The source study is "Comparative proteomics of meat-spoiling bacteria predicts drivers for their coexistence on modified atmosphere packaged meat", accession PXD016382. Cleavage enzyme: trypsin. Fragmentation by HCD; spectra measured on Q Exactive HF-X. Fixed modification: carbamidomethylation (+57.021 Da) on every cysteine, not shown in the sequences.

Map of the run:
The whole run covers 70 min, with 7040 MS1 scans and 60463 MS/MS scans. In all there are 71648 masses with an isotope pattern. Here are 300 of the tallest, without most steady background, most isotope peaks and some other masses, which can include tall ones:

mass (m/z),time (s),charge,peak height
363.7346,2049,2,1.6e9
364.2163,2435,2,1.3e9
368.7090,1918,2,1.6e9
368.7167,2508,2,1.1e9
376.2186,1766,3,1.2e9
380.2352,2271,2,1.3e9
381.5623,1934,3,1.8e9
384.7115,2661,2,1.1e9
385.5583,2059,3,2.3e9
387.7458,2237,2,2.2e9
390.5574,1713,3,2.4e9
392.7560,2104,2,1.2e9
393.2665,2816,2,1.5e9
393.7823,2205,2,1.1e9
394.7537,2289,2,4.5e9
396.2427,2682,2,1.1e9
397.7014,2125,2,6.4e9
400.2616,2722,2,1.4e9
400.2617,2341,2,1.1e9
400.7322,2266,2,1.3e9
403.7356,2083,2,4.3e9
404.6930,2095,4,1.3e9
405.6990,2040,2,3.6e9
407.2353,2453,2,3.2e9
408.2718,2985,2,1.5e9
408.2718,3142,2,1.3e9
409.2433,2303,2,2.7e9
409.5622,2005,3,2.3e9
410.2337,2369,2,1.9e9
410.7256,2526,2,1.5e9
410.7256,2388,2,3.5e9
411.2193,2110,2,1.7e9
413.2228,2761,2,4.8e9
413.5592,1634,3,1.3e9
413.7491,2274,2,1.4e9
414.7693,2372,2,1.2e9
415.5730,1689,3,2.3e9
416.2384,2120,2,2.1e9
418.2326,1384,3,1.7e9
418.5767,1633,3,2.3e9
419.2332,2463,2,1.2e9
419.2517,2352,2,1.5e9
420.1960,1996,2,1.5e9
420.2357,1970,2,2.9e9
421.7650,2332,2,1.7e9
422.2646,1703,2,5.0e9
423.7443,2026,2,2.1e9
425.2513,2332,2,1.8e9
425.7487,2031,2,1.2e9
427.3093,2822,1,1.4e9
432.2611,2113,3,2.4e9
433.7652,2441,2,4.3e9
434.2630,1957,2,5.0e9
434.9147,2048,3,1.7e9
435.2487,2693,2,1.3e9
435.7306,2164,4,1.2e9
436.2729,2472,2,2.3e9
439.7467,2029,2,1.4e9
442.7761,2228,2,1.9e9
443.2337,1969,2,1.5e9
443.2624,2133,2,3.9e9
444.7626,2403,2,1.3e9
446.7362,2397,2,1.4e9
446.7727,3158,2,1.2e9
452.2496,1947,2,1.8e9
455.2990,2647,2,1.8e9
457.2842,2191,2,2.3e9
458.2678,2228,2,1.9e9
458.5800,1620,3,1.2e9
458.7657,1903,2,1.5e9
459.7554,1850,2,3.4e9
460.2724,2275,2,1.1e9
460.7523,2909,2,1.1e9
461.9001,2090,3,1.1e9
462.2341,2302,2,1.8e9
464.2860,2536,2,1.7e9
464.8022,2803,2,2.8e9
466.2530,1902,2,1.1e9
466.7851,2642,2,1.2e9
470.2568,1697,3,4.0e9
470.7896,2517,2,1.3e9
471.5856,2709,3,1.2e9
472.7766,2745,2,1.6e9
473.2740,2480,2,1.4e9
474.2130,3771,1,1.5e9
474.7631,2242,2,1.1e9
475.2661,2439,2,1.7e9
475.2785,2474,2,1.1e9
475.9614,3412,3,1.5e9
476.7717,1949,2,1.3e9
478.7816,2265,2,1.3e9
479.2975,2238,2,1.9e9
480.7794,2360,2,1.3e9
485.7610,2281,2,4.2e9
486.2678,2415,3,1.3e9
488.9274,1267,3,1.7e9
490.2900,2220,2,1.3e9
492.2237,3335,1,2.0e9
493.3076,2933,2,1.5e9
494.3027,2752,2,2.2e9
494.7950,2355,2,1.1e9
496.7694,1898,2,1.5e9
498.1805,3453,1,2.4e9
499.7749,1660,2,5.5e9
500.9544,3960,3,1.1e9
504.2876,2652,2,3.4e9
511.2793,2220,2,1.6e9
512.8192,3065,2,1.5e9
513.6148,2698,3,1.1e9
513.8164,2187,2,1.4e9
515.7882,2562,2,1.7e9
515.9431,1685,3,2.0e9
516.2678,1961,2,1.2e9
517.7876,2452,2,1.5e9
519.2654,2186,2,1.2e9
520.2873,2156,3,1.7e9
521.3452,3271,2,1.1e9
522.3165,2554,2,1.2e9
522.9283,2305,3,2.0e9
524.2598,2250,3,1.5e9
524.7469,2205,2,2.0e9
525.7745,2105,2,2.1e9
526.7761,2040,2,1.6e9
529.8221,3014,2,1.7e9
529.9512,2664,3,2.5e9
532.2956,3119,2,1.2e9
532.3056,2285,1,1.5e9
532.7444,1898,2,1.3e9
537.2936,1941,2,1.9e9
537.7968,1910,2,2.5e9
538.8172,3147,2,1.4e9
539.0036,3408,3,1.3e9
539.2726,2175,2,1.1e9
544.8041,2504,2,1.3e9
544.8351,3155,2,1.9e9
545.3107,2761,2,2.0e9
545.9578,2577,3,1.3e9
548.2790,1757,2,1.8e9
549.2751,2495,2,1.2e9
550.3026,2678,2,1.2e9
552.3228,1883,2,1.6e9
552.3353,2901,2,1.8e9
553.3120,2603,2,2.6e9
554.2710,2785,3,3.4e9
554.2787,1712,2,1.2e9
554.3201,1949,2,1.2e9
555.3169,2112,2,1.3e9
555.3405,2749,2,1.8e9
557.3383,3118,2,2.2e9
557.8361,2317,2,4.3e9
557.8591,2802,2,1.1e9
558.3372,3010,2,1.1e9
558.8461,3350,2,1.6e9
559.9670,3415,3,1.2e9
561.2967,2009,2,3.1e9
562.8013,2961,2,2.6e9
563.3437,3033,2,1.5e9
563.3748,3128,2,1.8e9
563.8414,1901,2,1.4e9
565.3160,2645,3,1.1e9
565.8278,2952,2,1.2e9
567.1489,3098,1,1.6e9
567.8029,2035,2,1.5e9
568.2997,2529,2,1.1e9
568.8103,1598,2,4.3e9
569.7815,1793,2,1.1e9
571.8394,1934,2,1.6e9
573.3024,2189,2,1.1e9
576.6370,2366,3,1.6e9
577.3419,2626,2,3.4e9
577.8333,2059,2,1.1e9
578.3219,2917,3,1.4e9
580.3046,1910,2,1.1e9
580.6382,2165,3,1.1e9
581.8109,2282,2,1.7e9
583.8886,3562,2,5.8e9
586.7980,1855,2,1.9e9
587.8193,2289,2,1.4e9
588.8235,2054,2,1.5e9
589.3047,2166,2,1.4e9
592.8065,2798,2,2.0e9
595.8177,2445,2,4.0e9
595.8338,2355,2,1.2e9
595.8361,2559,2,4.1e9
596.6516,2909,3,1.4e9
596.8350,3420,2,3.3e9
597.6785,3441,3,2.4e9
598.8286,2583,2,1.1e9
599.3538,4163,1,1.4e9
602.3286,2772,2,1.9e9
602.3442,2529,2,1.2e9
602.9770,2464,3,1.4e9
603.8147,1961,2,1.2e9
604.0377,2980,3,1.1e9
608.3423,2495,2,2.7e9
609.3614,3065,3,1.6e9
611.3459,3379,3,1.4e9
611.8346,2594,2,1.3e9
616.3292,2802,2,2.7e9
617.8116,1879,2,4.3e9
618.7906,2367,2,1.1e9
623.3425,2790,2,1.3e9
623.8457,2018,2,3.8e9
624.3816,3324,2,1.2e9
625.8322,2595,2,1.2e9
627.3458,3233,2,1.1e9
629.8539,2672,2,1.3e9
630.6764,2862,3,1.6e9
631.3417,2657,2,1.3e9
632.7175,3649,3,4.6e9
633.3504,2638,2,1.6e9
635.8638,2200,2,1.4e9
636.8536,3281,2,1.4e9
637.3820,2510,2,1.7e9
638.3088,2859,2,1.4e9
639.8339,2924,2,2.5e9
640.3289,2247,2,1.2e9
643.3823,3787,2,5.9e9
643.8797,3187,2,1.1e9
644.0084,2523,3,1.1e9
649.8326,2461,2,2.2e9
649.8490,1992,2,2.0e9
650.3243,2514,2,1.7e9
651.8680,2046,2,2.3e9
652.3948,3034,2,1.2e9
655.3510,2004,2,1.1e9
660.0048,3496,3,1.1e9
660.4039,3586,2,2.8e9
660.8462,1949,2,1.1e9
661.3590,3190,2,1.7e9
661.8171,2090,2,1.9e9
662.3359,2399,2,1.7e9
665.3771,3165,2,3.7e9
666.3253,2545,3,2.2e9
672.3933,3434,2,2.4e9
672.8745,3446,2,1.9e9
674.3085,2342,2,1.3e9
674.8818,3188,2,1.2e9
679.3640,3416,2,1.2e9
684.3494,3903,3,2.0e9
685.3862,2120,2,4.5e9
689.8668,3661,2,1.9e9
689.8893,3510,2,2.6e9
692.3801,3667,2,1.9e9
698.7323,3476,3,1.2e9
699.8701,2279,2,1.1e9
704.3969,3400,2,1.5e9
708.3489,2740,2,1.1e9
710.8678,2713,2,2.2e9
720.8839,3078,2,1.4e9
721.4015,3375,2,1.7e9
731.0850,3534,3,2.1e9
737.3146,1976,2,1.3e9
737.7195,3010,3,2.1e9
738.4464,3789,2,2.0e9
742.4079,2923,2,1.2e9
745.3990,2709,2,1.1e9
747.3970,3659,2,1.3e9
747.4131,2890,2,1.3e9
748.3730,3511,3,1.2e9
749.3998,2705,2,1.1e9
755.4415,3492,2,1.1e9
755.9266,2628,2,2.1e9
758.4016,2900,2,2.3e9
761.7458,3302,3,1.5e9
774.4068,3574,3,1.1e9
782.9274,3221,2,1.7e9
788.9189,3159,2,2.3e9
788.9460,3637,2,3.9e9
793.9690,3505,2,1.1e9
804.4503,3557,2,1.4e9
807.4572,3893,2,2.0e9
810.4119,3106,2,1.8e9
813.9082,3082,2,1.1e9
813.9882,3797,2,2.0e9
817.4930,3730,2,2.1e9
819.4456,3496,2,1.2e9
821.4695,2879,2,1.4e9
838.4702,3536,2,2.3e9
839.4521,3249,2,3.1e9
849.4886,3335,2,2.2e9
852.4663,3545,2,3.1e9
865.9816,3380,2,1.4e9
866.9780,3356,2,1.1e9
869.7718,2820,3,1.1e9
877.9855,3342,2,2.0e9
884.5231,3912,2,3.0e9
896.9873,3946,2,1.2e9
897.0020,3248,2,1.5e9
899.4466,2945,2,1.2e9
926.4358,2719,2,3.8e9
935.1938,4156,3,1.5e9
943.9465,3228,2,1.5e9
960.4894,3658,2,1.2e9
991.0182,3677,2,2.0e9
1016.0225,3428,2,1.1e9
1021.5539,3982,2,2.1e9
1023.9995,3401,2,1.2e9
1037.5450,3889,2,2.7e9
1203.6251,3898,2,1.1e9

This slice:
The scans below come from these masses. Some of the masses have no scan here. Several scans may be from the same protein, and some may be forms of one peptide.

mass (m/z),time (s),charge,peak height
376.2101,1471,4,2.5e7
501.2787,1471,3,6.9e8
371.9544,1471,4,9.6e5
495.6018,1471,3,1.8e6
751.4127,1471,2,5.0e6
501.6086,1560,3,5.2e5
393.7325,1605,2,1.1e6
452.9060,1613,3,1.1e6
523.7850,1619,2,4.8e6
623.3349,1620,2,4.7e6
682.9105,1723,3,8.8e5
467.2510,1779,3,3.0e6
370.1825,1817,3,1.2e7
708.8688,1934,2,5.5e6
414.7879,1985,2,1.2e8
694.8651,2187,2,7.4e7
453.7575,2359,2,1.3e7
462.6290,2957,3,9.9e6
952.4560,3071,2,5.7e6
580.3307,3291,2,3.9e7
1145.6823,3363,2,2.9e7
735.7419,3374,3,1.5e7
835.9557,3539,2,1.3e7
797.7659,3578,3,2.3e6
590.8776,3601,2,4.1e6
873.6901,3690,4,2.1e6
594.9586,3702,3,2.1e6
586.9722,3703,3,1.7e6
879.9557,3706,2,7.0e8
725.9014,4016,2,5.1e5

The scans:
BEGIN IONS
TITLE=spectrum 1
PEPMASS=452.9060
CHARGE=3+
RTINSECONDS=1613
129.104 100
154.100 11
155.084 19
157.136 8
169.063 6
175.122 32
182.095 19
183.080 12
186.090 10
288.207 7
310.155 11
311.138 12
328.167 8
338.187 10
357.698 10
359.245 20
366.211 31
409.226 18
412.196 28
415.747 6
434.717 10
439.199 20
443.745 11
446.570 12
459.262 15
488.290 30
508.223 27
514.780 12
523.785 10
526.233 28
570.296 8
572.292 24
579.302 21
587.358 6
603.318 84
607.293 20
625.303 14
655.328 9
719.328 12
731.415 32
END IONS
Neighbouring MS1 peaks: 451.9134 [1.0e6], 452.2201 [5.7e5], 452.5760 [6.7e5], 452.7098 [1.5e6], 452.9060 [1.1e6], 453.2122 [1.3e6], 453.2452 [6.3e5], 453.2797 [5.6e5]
Candidates, best first:
  [Gln->pyro-Glu]-QAQESVKDEAIR	fairly high
Annotated peaks:
m/z 603.318: y5
m/z 175.122: y1
m/z 731.415: y6
m/z 366.211: y6 2+
m/z 488.290: y4
m/z 579.302: y10-NH3 2+
m/z 359.245: y3
m/z 155.084: a2
m/z 459.262: y8 2+
m/z 183.080: b2
m/z 311.138: b3
m/z 514.780: y9-H2O 2+
m/z 357.698: y6-NH3 2+
m/z 523.785: y9 2+
m/z 288.207: y2
m/z 415.747: y7 2+

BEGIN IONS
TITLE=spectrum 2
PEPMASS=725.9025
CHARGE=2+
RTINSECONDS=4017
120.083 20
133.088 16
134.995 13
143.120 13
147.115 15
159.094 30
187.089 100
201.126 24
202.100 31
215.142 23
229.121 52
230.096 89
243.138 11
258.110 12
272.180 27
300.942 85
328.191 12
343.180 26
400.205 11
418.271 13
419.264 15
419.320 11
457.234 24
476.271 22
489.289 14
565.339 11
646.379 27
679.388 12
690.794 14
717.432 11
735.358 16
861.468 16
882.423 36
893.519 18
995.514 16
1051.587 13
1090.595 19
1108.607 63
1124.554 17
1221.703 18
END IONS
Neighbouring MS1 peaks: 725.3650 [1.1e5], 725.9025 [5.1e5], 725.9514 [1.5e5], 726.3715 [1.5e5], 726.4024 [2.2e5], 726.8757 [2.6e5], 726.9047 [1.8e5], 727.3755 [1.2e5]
Candidates, best first:
  [Carbamyl]-WLGGTLTNFGTIK	fairly high
Annotated peaks:
m/z 230.096: b1
m/z 1108.607: y11
m/z 202.100: a1
m/z 159.094: imm W
m/z 343.180: b2
m/z 457.234: b4
m/z 120.083: imm F
m/z 1090.595: y11-H2O
m/z 1221.703: y12
m/z 893.519: y8
m/z 147.115: y1
m/z 1051.587: y10
m/z 418.271: y4
m/z 679.388: y6
m/z 565.339: y5
m/z 400.205: b3

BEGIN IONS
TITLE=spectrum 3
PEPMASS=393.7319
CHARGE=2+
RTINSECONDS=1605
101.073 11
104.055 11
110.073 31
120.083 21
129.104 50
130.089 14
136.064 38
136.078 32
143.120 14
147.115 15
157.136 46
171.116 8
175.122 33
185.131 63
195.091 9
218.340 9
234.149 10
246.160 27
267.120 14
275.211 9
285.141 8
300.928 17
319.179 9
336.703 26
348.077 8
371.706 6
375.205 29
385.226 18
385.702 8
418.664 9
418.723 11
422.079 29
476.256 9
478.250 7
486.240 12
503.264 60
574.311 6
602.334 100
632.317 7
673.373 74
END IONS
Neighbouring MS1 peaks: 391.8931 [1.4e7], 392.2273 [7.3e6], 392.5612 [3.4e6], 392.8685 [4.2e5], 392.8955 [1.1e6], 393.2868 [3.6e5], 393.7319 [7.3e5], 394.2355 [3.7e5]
Candidates, best first:
  IAVQEAR	high
Annotated peaks:
m/z 602.334: y5
m/z 673.373: y6
m/z 185.131: b2
m/z 503.264: y4
m/z 157.136: a2
m/z 175.122: y1
m/z 375.205: y3
m/z 246.160: y2
m/z 143.120: internal-AV-CO
m/z 486.240: y4-NH3
m/z 101.073: imm Q
m/z 171.116: internal-AV

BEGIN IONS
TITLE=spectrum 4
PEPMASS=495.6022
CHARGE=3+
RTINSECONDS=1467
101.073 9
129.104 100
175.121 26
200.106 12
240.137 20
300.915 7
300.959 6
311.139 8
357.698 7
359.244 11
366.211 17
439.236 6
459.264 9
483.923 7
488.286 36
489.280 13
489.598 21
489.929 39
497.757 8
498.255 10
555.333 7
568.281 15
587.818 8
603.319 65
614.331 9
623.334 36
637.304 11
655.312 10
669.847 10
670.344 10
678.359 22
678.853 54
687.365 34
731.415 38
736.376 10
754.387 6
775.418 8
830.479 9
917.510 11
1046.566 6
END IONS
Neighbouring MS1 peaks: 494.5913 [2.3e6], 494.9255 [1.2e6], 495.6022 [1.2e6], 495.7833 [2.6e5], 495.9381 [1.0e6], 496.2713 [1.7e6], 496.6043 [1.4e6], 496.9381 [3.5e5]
Relative to scan 1, the neutral mass is about 128.09 Da heavier. Recurring here: scan 1's y1, y3, y4, y5, y6, y6 2+ and y8 2+. Shifted by that mass, divided by the ion's charge: scan 1's b3 to 439.236 (b4 here), y9 2+ to 587.818 (y10 2+ here).
Candidates, best first:
  KQ[Ammonia-loss]AQESVKDEAIR	medium
Annotated peaks:
m/z 603.319: y5
m/z 678.853: y12 2+
m/z 489.929: parent-NH3 3+
m/z 731.415: y6
m/z 488.286: y4
m/z 623.334: y11 2+
m/z 175.121: y1
m/z 489.598: parent-H2O 3+
m/z 240.137: b2
m/z 366.211: y6 2+
m/z 568.281: b5
m/z 200.106: internal-AQ
m/z 359.244: y3
m/z 917.510: y8
m/z 637.304: b6-H2O
m/z 670.344: y12-NH3 2+
m/z 655.312: b6
m/z 669.847: y12-H2O 2+
m/z 736.376: b7-H2O
m/z 459.264: y8 2+
m/z 830.479: y7
m/z 101.073: imm Q
m/z 614.331: y11-H2O 2+
m/z 311.139: internal-Q[Ammonia-loss]AQ
m/z 587.818: y10 2+
m/z 357.698: y6-NH3 2+
m/z 754.387: b7
m/z 1046.566: y9
m/z 439.236: b4

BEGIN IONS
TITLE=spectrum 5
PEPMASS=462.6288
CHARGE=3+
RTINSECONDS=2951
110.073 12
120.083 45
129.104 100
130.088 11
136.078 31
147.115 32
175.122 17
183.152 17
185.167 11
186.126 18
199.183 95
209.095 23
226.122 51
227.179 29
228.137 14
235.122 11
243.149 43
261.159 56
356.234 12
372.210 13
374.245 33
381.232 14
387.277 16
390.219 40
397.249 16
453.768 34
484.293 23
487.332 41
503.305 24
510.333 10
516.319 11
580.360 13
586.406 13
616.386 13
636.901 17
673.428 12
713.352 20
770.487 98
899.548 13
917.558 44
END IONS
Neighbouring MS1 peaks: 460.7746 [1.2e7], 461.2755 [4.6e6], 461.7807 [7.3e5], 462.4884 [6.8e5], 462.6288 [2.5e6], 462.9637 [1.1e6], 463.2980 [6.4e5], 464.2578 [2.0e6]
Candidates, best first:
  ILNKFPSVLINK	high
Annotated peaks:
m/z 129.104: y1-H2O
m/z 770.487: y7
m/z 199.183: a2
m/z 261.159: y2
m/z 120.083: imm F
m/z 917.558: y8
m/z 243.149: y2-H2O
m/z 487.332: y4
m/z 390.219: internal-NKF
m/z 374.245: y3
m/z 147.115: y1
m/z 227.179: b2
m/z 503.305: internal-LNKF
m/z 636.901: y11 2+
m/z 397.249: internal-PSVL
m/z 228.137: internal-LN
m/z 899.548: b8
m/z 586.406: y5
m/z 616.386: b5
m/z 673.428: y6
m/z 356.234: y3-H2O
m/z 130.088: y1-NH3
m/z 510.333: internal-PSVLI

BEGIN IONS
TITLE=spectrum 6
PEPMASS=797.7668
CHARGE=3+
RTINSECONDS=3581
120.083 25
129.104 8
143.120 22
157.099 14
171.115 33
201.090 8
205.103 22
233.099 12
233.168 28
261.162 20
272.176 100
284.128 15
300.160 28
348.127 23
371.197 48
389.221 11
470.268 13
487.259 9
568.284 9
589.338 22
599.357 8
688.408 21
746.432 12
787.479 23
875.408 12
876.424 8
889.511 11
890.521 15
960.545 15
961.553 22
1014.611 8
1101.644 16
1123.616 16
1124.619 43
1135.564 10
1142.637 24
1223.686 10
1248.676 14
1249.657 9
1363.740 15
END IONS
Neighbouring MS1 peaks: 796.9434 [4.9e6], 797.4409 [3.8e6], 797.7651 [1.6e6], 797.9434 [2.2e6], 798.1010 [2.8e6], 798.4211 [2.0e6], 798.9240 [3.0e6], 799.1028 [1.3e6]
Candidates, best first:
  FLGGIKEM[Oxidation]QDIPDALFIVDPR via the M+1 peak	fairly high
Annotated peaks:
m/z 272.176: y2
m/z 1124.619: y10-H2O
m/z 233.168: a2
m/z 300.160: internal-DAL
m/z 120.083: imm F
m/z 1142.637: y10
m/z 261.162: b2
m/z 284.128: internal-PDA
m/z 746.432: y6
m/z 1135.564: b10
m/z 568.284: b10 2+
m/z 599.357: y5

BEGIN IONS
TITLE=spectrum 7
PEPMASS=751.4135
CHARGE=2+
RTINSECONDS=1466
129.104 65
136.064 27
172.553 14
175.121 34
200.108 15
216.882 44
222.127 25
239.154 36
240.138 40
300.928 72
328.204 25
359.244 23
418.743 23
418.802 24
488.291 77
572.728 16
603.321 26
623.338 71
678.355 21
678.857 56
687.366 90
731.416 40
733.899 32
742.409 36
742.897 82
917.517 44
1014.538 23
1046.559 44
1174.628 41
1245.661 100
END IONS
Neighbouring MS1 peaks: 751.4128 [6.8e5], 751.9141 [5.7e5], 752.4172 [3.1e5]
Compared with scan 1, the neutral mass is about 145.12 Da heavier. Shared peaks include that scan's y1, y3, y4, y5 and y6. Moved by the same mass: that scan's b2 to 328.204 (b3 here).
Candidates, best first:
  KQAQESVKDEAIR	high
Annotated peaks:
m/z 1245.661: y11
m/z 687.366: y12 2+
m/z 742.897: parent-NH3 2+
m/z 488.291: y4
m/z 623.338: y11 2+
m/z 678.857: y12-NH3 2+
m/z 917.517: y8
m/z 1046.559: y9
m/z 1174.628: y10
m/z 731.416: y6
m/z 240.138: b2-NH3
m/z 742.409: parent-H2O 2+
m/z 239.154: b2-H2O
m/z 175.121: y1
m/z 603.321: y5
m/z 328.204: b3
m/z 359.244: y3
m/z 1014.538: b9
m/z 678.355: y12-H2O 2+
m/z 200.108: internal-QA

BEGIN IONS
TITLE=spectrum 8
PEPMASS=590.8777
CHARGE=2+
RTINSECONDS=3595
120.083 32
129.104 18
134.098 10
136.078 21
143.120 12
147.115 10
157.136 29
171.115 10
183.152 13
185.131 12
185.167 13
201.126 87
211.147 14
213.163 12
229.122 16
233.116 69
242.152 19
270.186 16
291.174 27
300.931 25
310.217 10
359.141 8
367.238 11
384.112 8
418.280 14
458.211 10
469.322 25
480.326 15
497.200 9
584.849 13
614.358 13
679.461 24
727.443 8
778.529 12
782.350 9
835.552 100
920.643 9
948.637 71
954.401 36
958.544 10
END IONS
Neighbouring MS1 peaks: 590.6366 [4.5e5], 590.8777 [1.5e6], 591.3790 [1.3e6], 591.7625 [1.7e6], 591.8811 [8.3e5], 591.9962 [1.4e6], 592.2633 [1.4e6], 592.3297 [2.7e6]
Candidates, best first:
  KLNIPIVGIVD	high
Annotated peaks:
m/z 835.552: b8
m/z 948.637: b9
m/z 233.116: y2
m/z 469.322: b4
m/z 679.461: b6
m/z 270.186: internal-IVG
m/z 480.326: internal-PIVGI
m/z 418.280: b8 2+
m/z 778.529: b7
m/z 367.238: internal-PIVG
m/z 310.217: internal-PIV
m/z 920.643: a9

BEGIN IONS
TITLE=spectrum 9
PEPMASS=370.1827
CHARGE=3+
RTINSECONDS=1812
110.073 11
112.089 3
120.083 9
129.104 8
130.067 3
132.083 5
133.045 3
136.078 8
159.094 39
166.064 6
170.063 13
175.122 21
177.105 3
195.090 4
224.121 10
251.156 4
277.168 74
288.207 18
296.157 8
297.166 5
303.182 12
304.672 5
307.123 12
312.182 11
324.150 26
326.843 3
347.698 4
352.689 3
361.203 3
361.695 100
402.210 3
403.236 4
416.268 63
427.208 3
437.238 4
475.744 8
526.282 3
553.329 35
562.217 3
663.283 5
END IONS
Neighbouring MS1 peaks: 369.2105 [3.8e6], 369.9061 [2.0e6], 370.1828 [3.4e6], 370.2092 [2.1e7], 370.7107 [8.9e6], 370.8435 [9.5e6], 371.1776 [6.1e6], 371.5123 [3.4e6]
Candidates, best first:
  SGQFYVN[Deamidated]HR	very low
Annotated peaks:
m/z 175.122: y1
m/z 312.182: y2
m/z 110.073: imm H
m/z 120.083: imm F
m/z 136.078: imm Y
m/z 526.282: y4
m/z 427.208: y3

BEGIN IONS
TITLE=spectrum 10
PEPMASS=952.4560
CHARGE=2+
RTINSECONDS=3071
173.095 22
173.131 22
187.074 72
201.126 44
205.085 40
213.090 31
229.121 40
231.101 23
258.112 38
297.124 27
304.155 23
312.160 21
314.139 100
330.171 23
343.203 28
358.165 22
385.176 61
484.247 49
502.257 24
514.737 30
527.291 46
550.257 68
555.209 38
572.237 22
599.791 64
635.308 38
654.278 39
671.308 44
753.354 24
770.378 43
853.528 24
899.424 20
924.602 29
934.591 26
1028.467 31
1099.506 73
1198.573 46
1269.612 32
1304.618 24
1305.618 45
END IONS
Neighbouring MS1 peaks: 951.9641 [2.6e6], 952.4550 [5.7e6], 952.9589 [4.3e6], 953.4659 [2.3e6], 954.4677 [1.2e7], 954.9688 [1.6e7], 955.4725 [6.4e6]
Candidates, best first:
  QGQEEVVEEAVATETVEG	high
Annotated peaks:
m/z 1099.506: b10
m/z 187.074: y2-H2O
m/z 1198.573: b11
m/z 671.308: b6
m/z 770.378: b7
m/z 205.085: y2
m/z 654.278: b6-NH3
m/z 555.209: b5-NH3
m/z 1269.612: b12
m/z 1028.467: b9
m/z 343.203: internal-AVAT
m/z 297.124: b3-NH3
m/z 753.354: b7-NH3
m/z 304.155: y3
m/z 330.171: internal-ETV
m/z 572.237: b5
m/z 358.165: internal-EEV
m/z 312.160: internal-ETV-H2O
m/z 899.424: b8

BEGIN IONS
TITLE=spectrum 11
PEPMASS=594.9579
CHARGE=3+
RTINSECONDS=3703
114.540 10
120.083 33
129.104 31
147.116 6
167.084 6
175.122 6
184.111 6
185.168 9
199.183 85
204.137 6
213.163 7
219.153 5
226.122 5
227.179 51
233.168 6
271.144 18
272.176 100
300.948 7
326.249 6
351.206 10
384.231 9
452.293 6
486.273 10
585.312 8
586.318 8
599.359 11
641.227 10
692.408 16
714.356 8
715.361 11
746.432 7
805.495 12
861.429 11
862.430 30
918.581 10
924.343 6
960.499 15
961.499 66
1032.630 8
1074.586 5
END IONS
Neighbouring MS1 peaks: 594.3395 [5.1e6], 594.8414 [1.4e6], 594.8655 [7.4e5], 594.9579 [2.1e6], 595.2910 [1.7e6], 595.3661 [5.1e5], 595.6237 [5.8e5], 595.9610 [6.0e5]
Candidates, best first:
  EMQDIPDALFIVDPR plus an aluminium ion in place of three protons (+23.958 Da), site not determined	fairly high
Annotated peaks:
m/z 272.176: y2
m/z 120.083: imm F
m/z 599.359: y5
m/z 486.273: y4
m/z 641.227: b5
m/z 746.432: y6
m/z 924.343: b8
m/z 175.122: y1

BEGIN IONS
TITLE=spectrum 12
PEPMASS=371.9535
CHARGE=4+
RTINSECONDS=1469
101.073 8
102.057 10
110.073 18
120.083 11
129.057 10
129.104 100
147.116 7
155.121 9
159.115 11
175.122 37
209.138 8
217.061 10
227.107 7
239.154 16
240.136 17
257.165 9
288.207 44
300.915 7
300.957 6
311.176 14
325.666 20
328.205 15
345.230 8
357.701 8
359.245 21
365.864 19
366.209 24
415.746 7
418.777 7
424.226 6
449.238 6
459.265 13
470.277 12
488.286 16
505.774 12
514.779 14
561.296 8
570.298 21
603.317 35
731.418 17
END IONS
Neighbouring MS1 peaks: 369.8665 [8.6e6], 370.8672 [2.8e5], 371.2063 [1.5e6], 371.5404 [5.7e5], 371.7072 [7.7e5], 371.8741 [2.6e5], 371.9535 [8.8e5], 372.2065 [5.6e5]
Relative to scan 7, this peptide measures about 17.03 Da lighter. Recurring here: scan 7's b3, y1, y3, y4, y5 and y6.
Candidates, best first:
  KQAQ[Ammonia-loss]ESVKDEAIR	medium
Annotated peaks:
m/z 288.207: y2
m/z 175.122: y1
m/z 603.317: y5
m/z 366.209: y6 2+
m/z 570.298: y10-H2O 2+
m/z 359.245: y3
m/z 731.418: y6
m/z 240.136: b2-NH3
m/z 239.154: b2-H2O
m/z 488.286: y4
m/z 328.205: b3
m/z 311.176: b3-NH3
m/z 514.779: y9-H2O 2+
m/z 459.265: y8 2+
m/z 470.277: y4-H2O
m/z 102.057: imm E
m/z 257.165: b2
m/z 357.701: y6-NH3 2+
m/z 101.073: imm Q
m/z 415.746: y7 2+

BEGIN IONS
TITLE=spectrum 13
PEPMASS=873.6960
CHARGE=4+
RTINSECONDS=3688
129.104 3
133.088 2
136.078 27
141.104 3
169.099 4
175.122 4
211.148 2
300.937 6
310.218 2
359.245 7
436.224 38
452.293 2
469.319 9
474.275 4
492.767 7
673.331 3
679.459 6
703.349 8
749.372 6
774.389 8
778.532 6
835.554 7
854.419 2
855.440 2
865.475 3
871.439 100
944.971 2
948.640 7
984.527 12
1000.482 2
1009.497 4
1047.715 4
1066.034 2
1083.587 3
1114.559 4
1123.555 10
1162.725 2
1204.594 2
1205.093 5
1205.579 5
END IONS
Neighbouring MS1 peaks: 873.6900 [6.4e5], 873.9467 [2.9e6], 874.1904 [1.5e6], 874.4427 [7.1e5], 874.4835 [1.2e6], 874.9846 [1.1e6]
Compared with scan 8, the neutral mass is about 2311.01 Da heavier. Recurring here: that scan's b4, b6, b7, b8 and b9.
Candidates, best first:
  KLNIPIVGIVDTNCDPDEIDYVIPANDDAIR plus an aluminium ion in place of three protons (+23.958 Da), site not determined	fairly high
Annotated peaks:
m/z 871.439: y8
m/z 436.224: y8 2+
m/z 136.078: imm Y
m/z 984.527: y9
m/z 1123.555: b20 2+
m/z 469.319: b4
m/z 703.349: y6
m/z 774.389: y7
m/z 835.554: b8
m/z 948.640: b9
m/z 359.245: y3
m/z 492.767: y9 2+
m/z 778.532: b7
m/z 679.459: b6
m/z 1205.093: b21 2+
m/z 1047.715: b10
m/z 1009.497: b18 2+
m/z 175.122: y1
m/z 169.099: internal-PA
m/z 474.275: y4
m/z 141.104: internal-PA-CO
m/z 1083.587: y10
m/z 854.419: y8-NH3
m/z 310.218: internal-PIV
m/z 211.148: internal-IP
m/z 1000.482: b18-H2O 2+
m/z 944.971: b17 2+
m/z 1162.725: b11
m/z 1066.034: b19 2+
m/z 452.293: b4-NH3

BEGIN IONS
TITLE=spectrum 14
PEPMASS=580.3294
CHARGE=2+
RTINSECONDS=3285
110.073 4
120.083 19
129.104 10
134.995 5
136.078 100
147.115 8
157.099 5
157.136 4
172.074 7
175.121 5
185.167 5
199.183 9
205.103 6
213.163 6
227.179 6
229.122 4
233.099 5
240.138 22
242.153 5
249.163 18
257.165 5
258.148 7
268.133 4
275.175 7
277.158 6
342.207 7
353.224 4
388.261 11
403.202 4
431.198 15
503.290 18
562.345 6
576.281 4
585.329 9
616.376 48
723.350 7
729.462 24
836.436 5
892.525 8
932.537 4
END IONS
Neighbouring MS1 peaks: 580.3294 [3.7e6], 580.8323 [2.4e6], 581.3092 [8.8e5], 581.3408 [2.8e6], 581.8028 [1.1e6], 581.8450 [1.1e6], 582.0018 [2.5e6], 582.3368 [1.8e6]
Candidates, best first:
  N[Ammonia-loss]GIYIIDLQK	low
Annotated peaks:
m/z 136.078: imm Y
m/z 616.376: y5
m/z 729.462: y6
m/z 240.138: a3
m/z 249.163: internal-IY-CO
m/z 503.290: y4
m/z 431.198: b4
m/z 388.261: y3
m/z 129.104: y1-H2O
m/z 199.183: internal-II-CO
m/z 892.525: y7
m/z 147.115: y1
m/z 275.175: y2
m/z 342.207: internal-IID
m/z 258.148: y2-NH3
m/z 277.158: internal-IY
m/z 227.179: internal-II
m/z 242.153: internal-LQ
m/z 257.165: y2-H2O
m/z 403.202: a4
m/z 268.133: b3
m/z 229.122: internal-ID

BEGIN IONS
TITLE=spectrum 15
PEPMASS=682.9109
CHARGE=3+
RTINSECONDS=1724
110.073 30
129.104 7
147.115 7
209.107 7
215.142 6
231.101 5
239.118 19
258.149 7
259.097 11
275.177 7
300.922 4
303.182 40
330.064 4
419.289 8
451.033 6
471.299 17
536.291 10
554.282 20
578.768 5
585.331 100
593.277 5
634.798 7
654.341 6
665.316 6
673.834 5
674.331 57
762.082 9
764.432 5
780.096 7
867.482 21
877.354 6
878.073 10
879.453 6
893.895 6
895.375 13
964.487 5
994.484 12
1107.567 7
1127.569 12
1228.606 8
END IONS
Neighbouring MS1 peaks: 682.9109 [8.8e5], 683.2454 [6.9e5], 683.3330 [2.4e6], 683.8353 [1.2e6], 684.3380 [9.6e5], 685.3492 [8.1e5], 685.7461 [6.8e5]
Candidates, best first: unidentified

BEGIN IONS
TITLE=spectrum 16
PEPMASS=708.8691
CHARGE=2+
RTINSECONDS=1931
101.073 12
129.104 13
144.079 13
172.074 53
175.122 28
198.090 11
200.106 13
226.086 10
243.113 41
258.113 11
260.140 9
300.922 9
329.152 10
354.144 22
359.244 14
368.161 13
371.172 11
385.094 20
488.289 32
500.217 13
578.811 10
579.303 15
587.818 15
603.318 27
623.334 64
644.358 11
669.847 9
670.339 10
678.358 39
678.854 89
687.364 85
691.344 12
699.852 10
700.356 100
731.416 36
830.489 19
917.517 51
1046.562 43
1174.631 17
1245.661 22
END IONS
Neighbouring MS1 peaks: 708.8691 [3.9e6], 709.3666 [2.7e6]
Compared with scan 1, the neutral mass is about 60.03 Da heavier. Shared peaks include scan 1's y1, y3, y4, y5 and y6. Moved by the same mass: that scan's b2 to 243.113, b3 to 371.172.
Candidates, best first:
  [Carbamyl]-QAQESVKDEAIR	fairly high
Annotated peaks:
m/z 700.356: parent-NH3 2+
m/z 623.334: y11 2+
m/z 172.074: b1
m/z 917.517: y8
m/z 1046.562: y9
m/z 243.113: b2
m/z 731.416: y6
m/z 488.289: y4
m/z 175.122: y1
m/z 603.318: y5
m/z 1245.661: y11
m/z 354.144: b3-NH3
m/z 830.489: y7
m/z 1174.631: y10
m/z 579.303: y10-NH3 2+
m/z 587.818: y10 2+
m/z 359.244: y3
m/z 144.079: a1
m/z 500.217: b4
m/z 200.106: internal-AQ
m/z 101.073: imm Q
m/z 258.113: internal-QE
m/z 371.172: b3
m/z 226.086: b2-NH3
m/z 578.811: y10-H2O 2+
m/z 329.152: internal-AQE

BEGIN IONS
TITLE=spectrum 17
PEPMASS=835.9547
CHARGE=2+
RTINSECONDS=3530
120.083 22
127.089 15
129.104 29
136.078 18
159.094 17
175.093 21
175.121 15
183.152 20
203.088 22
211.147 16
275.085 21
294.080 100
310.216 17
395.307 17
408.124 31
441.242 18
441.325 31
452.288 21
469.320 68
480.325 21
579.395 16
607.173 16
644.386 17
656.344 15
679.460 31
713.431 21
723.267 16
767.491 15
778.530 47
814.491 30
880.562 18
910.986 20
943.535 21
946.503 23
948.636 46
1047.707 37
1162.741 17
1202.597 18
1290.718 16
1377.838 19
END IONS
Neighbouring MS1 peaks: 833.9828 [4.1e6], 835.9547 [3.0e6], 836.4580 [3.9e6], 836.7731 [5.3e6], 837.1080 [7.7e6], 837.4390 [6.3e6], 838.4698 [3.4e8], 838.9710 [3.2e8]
Relative to scan 8, the neutral mass is about 490.15 Da heavier. Shared peaks include that scan's b4, b6, b7 and b9. Moved by the same mass: scan 8's y2 to 723.267 (y6 here).
Candidates, best first:
  KLNIPIVGIVDTNCD	high
Annotated peaks:
m/z 294.080: y2
m/z 469.320: b4
m/z 778.530: b7
m/z 948.636: b9
m/z 1047.707: b10
m/z 441.325: a4
m/z 679.460: b6
m/z 408.124: y3
m/z 275.085: internal-NC
m/z 452.288: b4-NH3
m/z 480.325: internal-PIVGI
m/z 183.152: internal-IP-CO
m/z 1377.838: b13
m/z 1202.597: y11
m/z 1162.741: b11
m/z 310.216: internal-PIV
m/z 607.173: y5-NH3
m/z 579.395: internal-PIVGIV
m/z 211.147: internal-IP
m/z 723.267: y6

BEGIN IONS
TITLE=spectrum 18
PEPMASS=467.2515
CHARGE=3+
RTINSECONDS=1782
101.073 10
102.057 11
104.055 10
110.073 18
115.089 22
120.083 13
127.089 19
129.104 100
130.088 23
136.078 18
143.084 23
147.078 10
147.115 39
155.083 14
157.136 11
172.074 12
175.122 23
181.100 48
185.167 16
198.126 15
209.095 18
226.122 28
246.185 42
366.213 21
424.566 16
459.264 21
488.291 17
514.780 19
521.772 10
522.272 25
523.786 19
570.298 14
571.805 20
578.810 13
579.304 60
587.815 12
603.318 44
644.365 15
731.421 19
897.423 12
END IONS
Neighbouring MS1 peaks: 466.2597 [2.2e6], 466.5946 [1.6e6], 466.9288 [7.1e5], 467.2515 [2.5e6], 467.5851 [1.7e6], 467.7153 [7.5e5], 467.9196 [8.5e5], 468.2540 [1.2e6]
Compared with scan 16, this peptide measures about 16.99 Da lighter. Recurring here: scan 16's y1, y4, y5, y6 and y10 2+. Shifted by that mass: scan 16's b1 to 155.083, b2 to 226.122.
Candidates, best first:
  [Delta:H(2)C(2)]-QAQESVKDEAIR	fairly high
Annotated peaks:
m/z 579.304: y10-NH3 2+
m/z 603.318: y5
m/z 226.122: b2
m/z 175.122: y1
m/z 459.264: y8 2+
m/z 366.213: y6 2+
m/z 514.780: y9-H2O 2+
m/z 523.786: y9 2+
m/z 127.089: a1
m/z 731.421: y6
m/z 209.095: b2-NH3
m/z 488.291: y4
m/z 198.126: a2
m/z 155.083: b1
m/z 578.810: y10-H2O 2+
m/z 587.815: y10 2+
m/z 102.057: imm E
m/z 101.073: imm Q

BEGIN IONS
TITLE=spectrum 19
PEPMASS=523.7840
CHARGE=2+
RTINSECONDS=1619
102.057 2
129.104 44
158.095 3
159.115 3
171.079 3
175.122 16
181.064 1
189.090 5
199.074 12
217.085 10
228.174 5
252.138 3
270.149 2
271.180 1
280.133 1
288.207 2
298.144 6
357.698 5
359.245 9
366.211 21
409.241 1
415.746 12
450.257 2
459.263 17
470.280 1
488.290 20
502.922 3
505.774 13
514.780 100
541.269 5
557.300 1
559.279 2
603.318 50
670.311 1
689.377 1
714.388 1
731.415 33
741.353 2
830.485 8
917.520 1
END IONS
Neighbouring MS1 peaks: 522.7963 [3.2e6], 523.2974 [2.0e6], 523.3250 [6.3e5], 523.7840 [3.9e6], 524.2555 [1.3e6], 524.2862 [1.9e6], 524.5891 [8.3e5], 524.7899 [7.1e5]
Against scan 7, this peptide measures about 455.26 Da lighter. Recurring here: scan 7's y1, y3, y4, y5, y6 and y8. Shifted by that mass: that scan's b9 to 559.279 (b5 here).
Candidates, best first:
  ESVKDEAIR	high
Annotated peaks:
m/z 514.780: parent-H2O 2+
m/z 603.318: y5
m/z 731.415: y6
m/z 366.211: y6 2+
m/z 488.290: y4
m/z 459.263: y8 2+
m/z 175.122: y1
m/z 199.074: b2-H2O
m/z 415.746: y7 2+
m/z 217.085: b2
m/z 359.245: y3
m/z 830.485: y7
m/z 298.144: b3-H2O
m/z 541.269: b5-H2O
m/z 357.698: y6-NH3 2+
m/z 228.174: internal-VK
m/z 189.090: a2
m/z 158.095: y1-NH3
m/z 288.207: y2
m/z 559.279: b5
m/z 102.057: a1
m/z 741.353: b7-H2O
m/z 450.257: y8-H2O 2+
m/z 917.520: y8
m/z 271.180: y2-NH3
m/z 714.388: y6-NH3
m/z 670.311: b6-H2O
m/z 470.280: y4-H2O

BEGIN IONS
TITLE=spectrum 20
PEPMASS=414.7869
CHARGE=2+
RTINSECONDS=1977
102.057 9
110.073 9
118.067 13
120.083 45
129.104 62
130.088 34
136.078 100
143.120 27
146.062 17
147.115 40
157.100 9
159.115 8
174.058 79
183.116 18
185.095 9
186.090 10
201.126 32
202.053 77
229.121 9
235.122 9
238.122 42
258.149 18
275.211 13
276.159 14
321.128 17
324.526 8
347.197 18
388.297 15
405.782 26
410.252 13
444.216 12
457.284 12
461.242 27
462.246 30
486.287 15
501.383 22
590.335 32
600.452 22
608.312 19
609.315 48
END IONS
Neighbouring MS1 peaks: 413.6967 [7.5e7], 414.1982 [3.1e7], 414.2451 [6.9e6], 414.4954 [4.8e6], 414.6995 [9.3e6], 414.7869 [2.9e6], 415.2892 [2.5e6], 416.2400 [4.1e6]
Candidates, best first:
  EVVLLKK	fairly high
Annotated peaks:
m/z 129.104: y1-H2O
m/z 147.115: y1
m/z 130.088: y1-NH3
m/z 201.126: a2
m/z 405.782: parent-H2O 2+
m/z 600.452: y5
m/z 501.383: y4
m/z 388.297: y3
m/z 275.211: y2
m/z 229.121: b2
m/z 102.057: a1

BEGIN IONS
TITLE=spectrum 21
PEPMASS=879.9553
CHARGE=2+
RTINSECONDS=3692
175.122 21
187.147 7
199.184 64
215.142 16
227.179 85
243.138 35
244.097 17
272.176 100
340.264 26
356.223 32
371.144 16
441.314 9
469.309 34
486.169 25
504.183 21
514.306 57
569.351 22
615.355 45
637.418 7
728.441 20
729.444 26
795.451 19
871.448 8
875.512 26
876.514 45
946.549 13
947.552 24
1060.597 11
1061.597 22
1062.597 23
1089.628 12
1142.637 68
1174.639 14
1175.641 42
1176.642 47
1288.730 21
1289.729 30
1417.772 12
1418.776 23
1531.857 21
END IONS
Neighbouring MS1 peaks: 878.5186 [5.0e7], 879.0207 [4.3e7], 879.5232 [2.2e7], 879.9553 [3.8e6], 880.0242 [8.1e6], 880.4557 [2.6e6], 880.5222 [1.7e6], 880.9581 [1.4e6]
Candidates, best first:
  EMQDIPDALFIVDPR	fairly high
Annotated peaks:
m/z 272.176: y2
m/z 1142.637: y10
m/z 486.169: b4-H2O
m/z 175.122: y1
m/z 504.183: b4
m/z 371.144: b3-H2O

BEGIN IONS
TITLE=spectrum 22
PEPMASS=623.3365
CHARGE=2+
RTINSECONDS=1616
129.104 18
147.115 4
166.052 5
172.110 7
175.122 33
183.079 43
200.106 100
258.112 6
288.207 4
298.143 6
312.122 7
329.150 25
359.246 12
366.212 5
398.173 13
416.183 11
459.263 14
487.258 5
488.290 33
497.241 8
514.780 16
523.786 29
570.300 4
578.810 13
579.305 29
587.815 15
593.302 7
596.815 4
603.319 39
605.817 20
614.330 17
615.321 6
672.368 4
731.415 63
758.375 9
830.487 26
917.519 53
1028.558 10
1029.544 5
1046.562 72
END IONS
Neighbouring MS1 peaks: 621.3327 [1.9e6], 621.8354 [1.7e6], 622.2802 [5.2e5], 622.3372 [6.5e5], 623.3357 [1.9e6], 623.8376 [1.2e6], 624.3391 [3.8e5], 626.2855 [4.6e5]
Against scan 19, the neutral mass is about 199.11 Da heavier. The two peak together, so the shorter may have broken off the longer in the ion source. Shared peaks include scan 19's y3, y4, y5, y6, y6 2+, y7, y8 and y8 2+. Moved by the same mass: that scan's b2 to 416.183 (b4 here), b5 to 758.375 (b7 here).
Candidates, best first:
  AQESVKDEAIR	high
Annotated peaks:
m/z 200.106: b2
m/z 1046.562: y9
m/z 731.415: y6
m/z 917.519: y8
m/z 183.079: b2-NH3
m/z 603.319: y5
m/z 488.290: y4
m/z 175.122: y1
m/z 579.305: y10-NH3 2+
m/z 523.786: y9 2+
m/z 830.487: y7
m/z 329.150: b3
m/z 614.330: parent-H2O 2+
m/z 514.780: y9-H2O 2+
m/z 587.815: y10 2+
m/z 459.263: y8 2+
m/z 398.173: b4-H2O
m/z 578.810: y10-H2O 2+
m/z 359.246: y3
m/z 416.183: b4
m/z 1028.558: y9-H2O
m/z 758.375: b7
m/z 497.241: b5-H2O
m/z 312.122: b3-NH3
m/z 172.110: a2
m/z 258.112: internal-QE
m/z 366.212: y6 2+
m/z 1029.544: y9-NH3
m/z 288.207: y2

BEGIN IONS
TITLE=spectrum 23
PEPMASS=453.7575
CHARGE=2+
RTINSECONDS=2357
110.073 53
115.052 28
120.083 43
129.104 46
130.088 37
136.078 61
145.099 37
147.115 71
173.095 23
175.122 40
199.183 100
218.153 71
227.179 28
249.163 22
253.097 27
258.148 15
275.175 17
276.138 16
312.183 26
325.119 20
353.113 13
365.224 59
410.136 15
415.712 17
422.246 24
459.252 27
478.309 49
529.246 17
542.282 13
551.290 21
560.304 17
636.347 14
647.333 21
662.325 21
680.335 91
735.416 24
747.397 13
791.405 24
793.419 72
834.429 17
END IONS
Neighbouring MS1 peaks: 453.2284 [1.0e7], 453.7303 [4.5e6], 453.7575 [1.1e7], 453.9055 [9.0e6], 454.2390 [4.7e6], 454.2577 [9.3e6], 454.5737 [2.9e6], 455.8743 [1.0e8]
Candidates, best first:
  ILEEFQK	high
Annotated peaks:
m/z 199.183: a2
m/z 680.335: y5
m/z 793.419: y6
m/z 147.115: y1
m/z 129.104: y1-H2O
m/z 120.083: imm F
m/z 130.088: y1-NH3
m/z 227.179: b2
m/z 422.246: y3
m/z 551.290: y4
m/z 662.325: y5-H2O
m/z 275.175: y2
m/z 276.138: internal-FQ
m/z 258.148: y2-NH3
Probable co-eluting peptide: YLHDLASTFHR, 3+, precursor 453.90. Ions: y1 175.122, y2 312.183, y3 459.252, b4 529.246, y4 560.304, y5 647.333

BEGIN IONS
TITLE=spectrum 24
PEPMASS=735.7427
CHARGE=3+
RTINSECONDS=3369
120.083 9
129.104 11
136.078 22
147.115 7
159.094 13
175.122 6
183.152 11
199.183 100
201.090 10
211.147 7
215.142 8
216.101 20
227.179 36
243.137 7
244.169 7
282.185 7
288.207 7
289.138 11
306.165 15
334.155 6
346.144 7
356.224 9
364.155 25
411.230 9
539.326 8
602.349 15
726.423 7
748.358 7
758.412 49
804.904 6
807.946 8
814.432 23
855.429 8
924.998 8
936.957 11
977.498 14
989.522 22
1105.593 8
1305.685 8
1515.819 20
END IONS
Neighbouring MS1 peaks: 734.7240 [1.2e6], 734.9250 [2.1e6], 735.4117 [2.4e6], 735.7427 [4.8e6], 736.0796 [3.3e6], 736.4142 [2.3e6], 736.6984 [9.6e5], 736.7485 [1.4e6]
Candidates, best first:
  LIEAYVPIAEKYPDWQLR via the M+1 peak	high
Annotated peaks:
m/z 199.183: a2
m/z 758.412: y12 2+
m/z 227.179: b2
m/z 364.155: internal-EAY
m/z 814.432: y6
m/z 989.522: y16 2+
m/z 136.078: imm Y
m/z 1515.819: y12
m/z 602.349: y4
m/z 977.498: y7
m/z 159.094: imm W
m/z 183.152: internal-PI-CO
m/z 201.090: internal-EA
m/z 411.230: internal-PIAE
m/z 356.224: b3
m/z 924.998: y15 2+
m/z 807.946: y13 2+
m/z 1105.593: y8
m/z 539.326: internal-PIAEK
m/z 215.142: internal-IE-CO
m/z 1305.685: y10
m/z 243.137: internal-IE
m/z 282.185: internal-PIA
m/z 288.207: y2
m/z 346.144: internal-EAY-H2O
m/z 211.147: internal-PI
m/z 175.122: y1

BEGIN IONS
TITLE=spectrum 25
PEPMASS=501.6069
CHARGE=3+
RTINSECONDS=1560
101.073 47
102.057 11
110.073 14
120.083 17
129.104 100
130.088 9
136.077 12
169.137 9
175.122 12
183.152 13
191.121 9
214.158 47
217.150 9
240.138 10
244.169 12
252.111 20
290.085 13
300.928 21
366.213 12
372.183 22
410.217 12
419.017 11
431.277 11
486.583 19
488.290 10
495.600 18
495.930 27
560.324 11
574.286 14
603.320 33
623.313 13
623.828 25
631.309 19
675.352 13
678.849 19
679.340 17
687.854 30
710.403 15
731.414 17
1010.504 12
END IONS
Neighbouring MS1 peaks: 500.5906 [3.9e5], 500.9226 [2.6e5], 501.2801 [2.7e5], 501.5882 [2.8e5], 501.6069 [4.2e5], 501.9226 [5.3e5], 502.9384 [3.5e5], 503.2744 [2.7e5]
Against scan 7, the neutral mass is about 0.99 Da heavier. Shared peaks include that scan's y1, y4, y5 and y6. Moved by the same mass, divided by the ion's charge: that scan's y11 2+ to 623.828, y12 2+ to 687.854.
Candidates, best first:
  KQAQ[Deamidated]ESVKDEAIR	fairly high
Annotated peaks:
m/z 101.073: imm Q
m/z 603.320: y5
m/z 687.854: y12 2+
m/z 495.930: parent-NH3 3+
m/z 623.828: y11 2+
m/z 678.849: y12-H2O 2+
m/z 495.600: parent-H2O 3+
m/z 120.083: b2-H2O 2+
m/z 731.414: y6
m/z 679.340: y12-NH3 2+
m/z 175.122: y1
m/z 366.213: y6 2+
m/z 102.057: imm E
m/z 240.138: b2-NH3
m/z 488.290: y4

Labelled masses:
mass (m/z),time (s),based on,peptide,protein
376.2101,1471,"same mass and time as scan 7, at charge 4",KQAQESVKDEAIR,rpsB
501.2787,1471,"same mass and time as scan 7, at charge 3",KQAQESVKDEAIR,rpsB
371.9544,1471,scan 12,KQAQ[Ammonia-loss]ESVKDEAIR (uncertain),"rpsB, if the peptide is right"
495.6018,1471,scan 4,KQ[Ammonia-loss]AQESVKDEAIR (uncertain),"rpsB, if the peptide is right"
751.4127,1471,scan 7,KQAQESVKDEAIR,rpsB
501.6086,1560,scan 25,KQAQ[Deamidated]ESVKDEAIR,rpsB
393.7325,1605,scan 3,IAVQEAR,rpsB
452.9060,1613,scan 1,[Gln->pyro-Glu]-QAQESVKDEAIR,rpsB
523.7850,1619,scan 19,ESVKDEAIR,rpsB
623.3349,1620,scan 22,AQESVKDEAIR,rpsB
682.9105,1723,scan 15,unknown,-
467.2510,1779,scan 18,[Delta:H(2)C(2)]-QAQESVKDEAIR,rpsB
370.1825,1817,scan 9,SGQFYVN[Deamidated]HR (only a guess),"rpsB, if the peptide is right"
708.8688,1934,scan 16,[Carbamyl]-QAQESVKDEAIR,rpsB
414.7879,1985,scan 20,EVVLLKK,rpsB
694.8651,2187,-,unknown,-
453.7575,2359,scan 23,ILEEFQK,Glycosyltransferase family 4 protein (A0A1D2KXV3)
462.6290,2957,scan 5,ILNKFPSVLINK,Glycosyltransferase family 4 protein (A0A1D2KXV3)
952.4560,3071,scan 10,QGQEEVVEEAVATETVEG,rpsB
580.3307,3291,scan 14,N[Ammonia-loss]GIYIIDLQK (uncertain),"rpsB, if the peptide is right"
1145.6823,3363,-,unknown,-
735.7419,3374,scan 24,LIEAYVPIAEKYPDWQLR via the M+1 peak,Glycosyltransferase family 4 protein (A0A1D2KXV3)
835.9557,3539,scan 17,KLNIPIVGIVDTNCD,rpsB
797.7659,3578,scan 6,FLGGIKEM[Oxidation]QDIPDALFIVDPR via the M+1 peak,rpsB
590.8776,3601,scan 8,KLNIPIVGIVD,rpsB
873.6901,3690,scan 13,"KLNIPIVGIVDTNCDPDEIDYVIPANDDAIR and an aluminium ion in place of three protons (+23.958 Da), position not fixed by the fragments",rpsB
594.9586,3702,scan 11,"EMQDIPDALFIVDPR, carrying an aluminium ion in place of three protons (+23.958 Da) at an undetermined site",rpsB
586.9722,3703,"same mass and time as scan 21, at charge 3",EMQDIPDALFIVDPR,rpsB
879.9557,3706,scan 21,EMQDIPDALFIVDPR,rpsB
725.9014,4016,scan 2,[Carbamyl]-WLGGTLTNFGTIK,rpsB

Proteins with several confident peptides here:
- Scans 1, 2, 3, 6, 7, 8, 10, 11, 13, 16, 17, 18, 19, 20, 21, 22 and 25: 13 peptides of Small ribosomal subunit protein uS2 (rpsB, A0A1D2K665). These scans cover residues 74-86, 96-108, 133-139, 147-167, 171-208 and 226-243 of its 243 residues. Scans 4, 9, 12 and 14 may belong here too.
- Scans 5, 23 and 24: 3 peptides of Glycosyltransferase family 4 protein (CNY62_02900, A0A1D2KXV3). These scans cover residues 78-89, 225-242 and 275-281 of its 383 residues.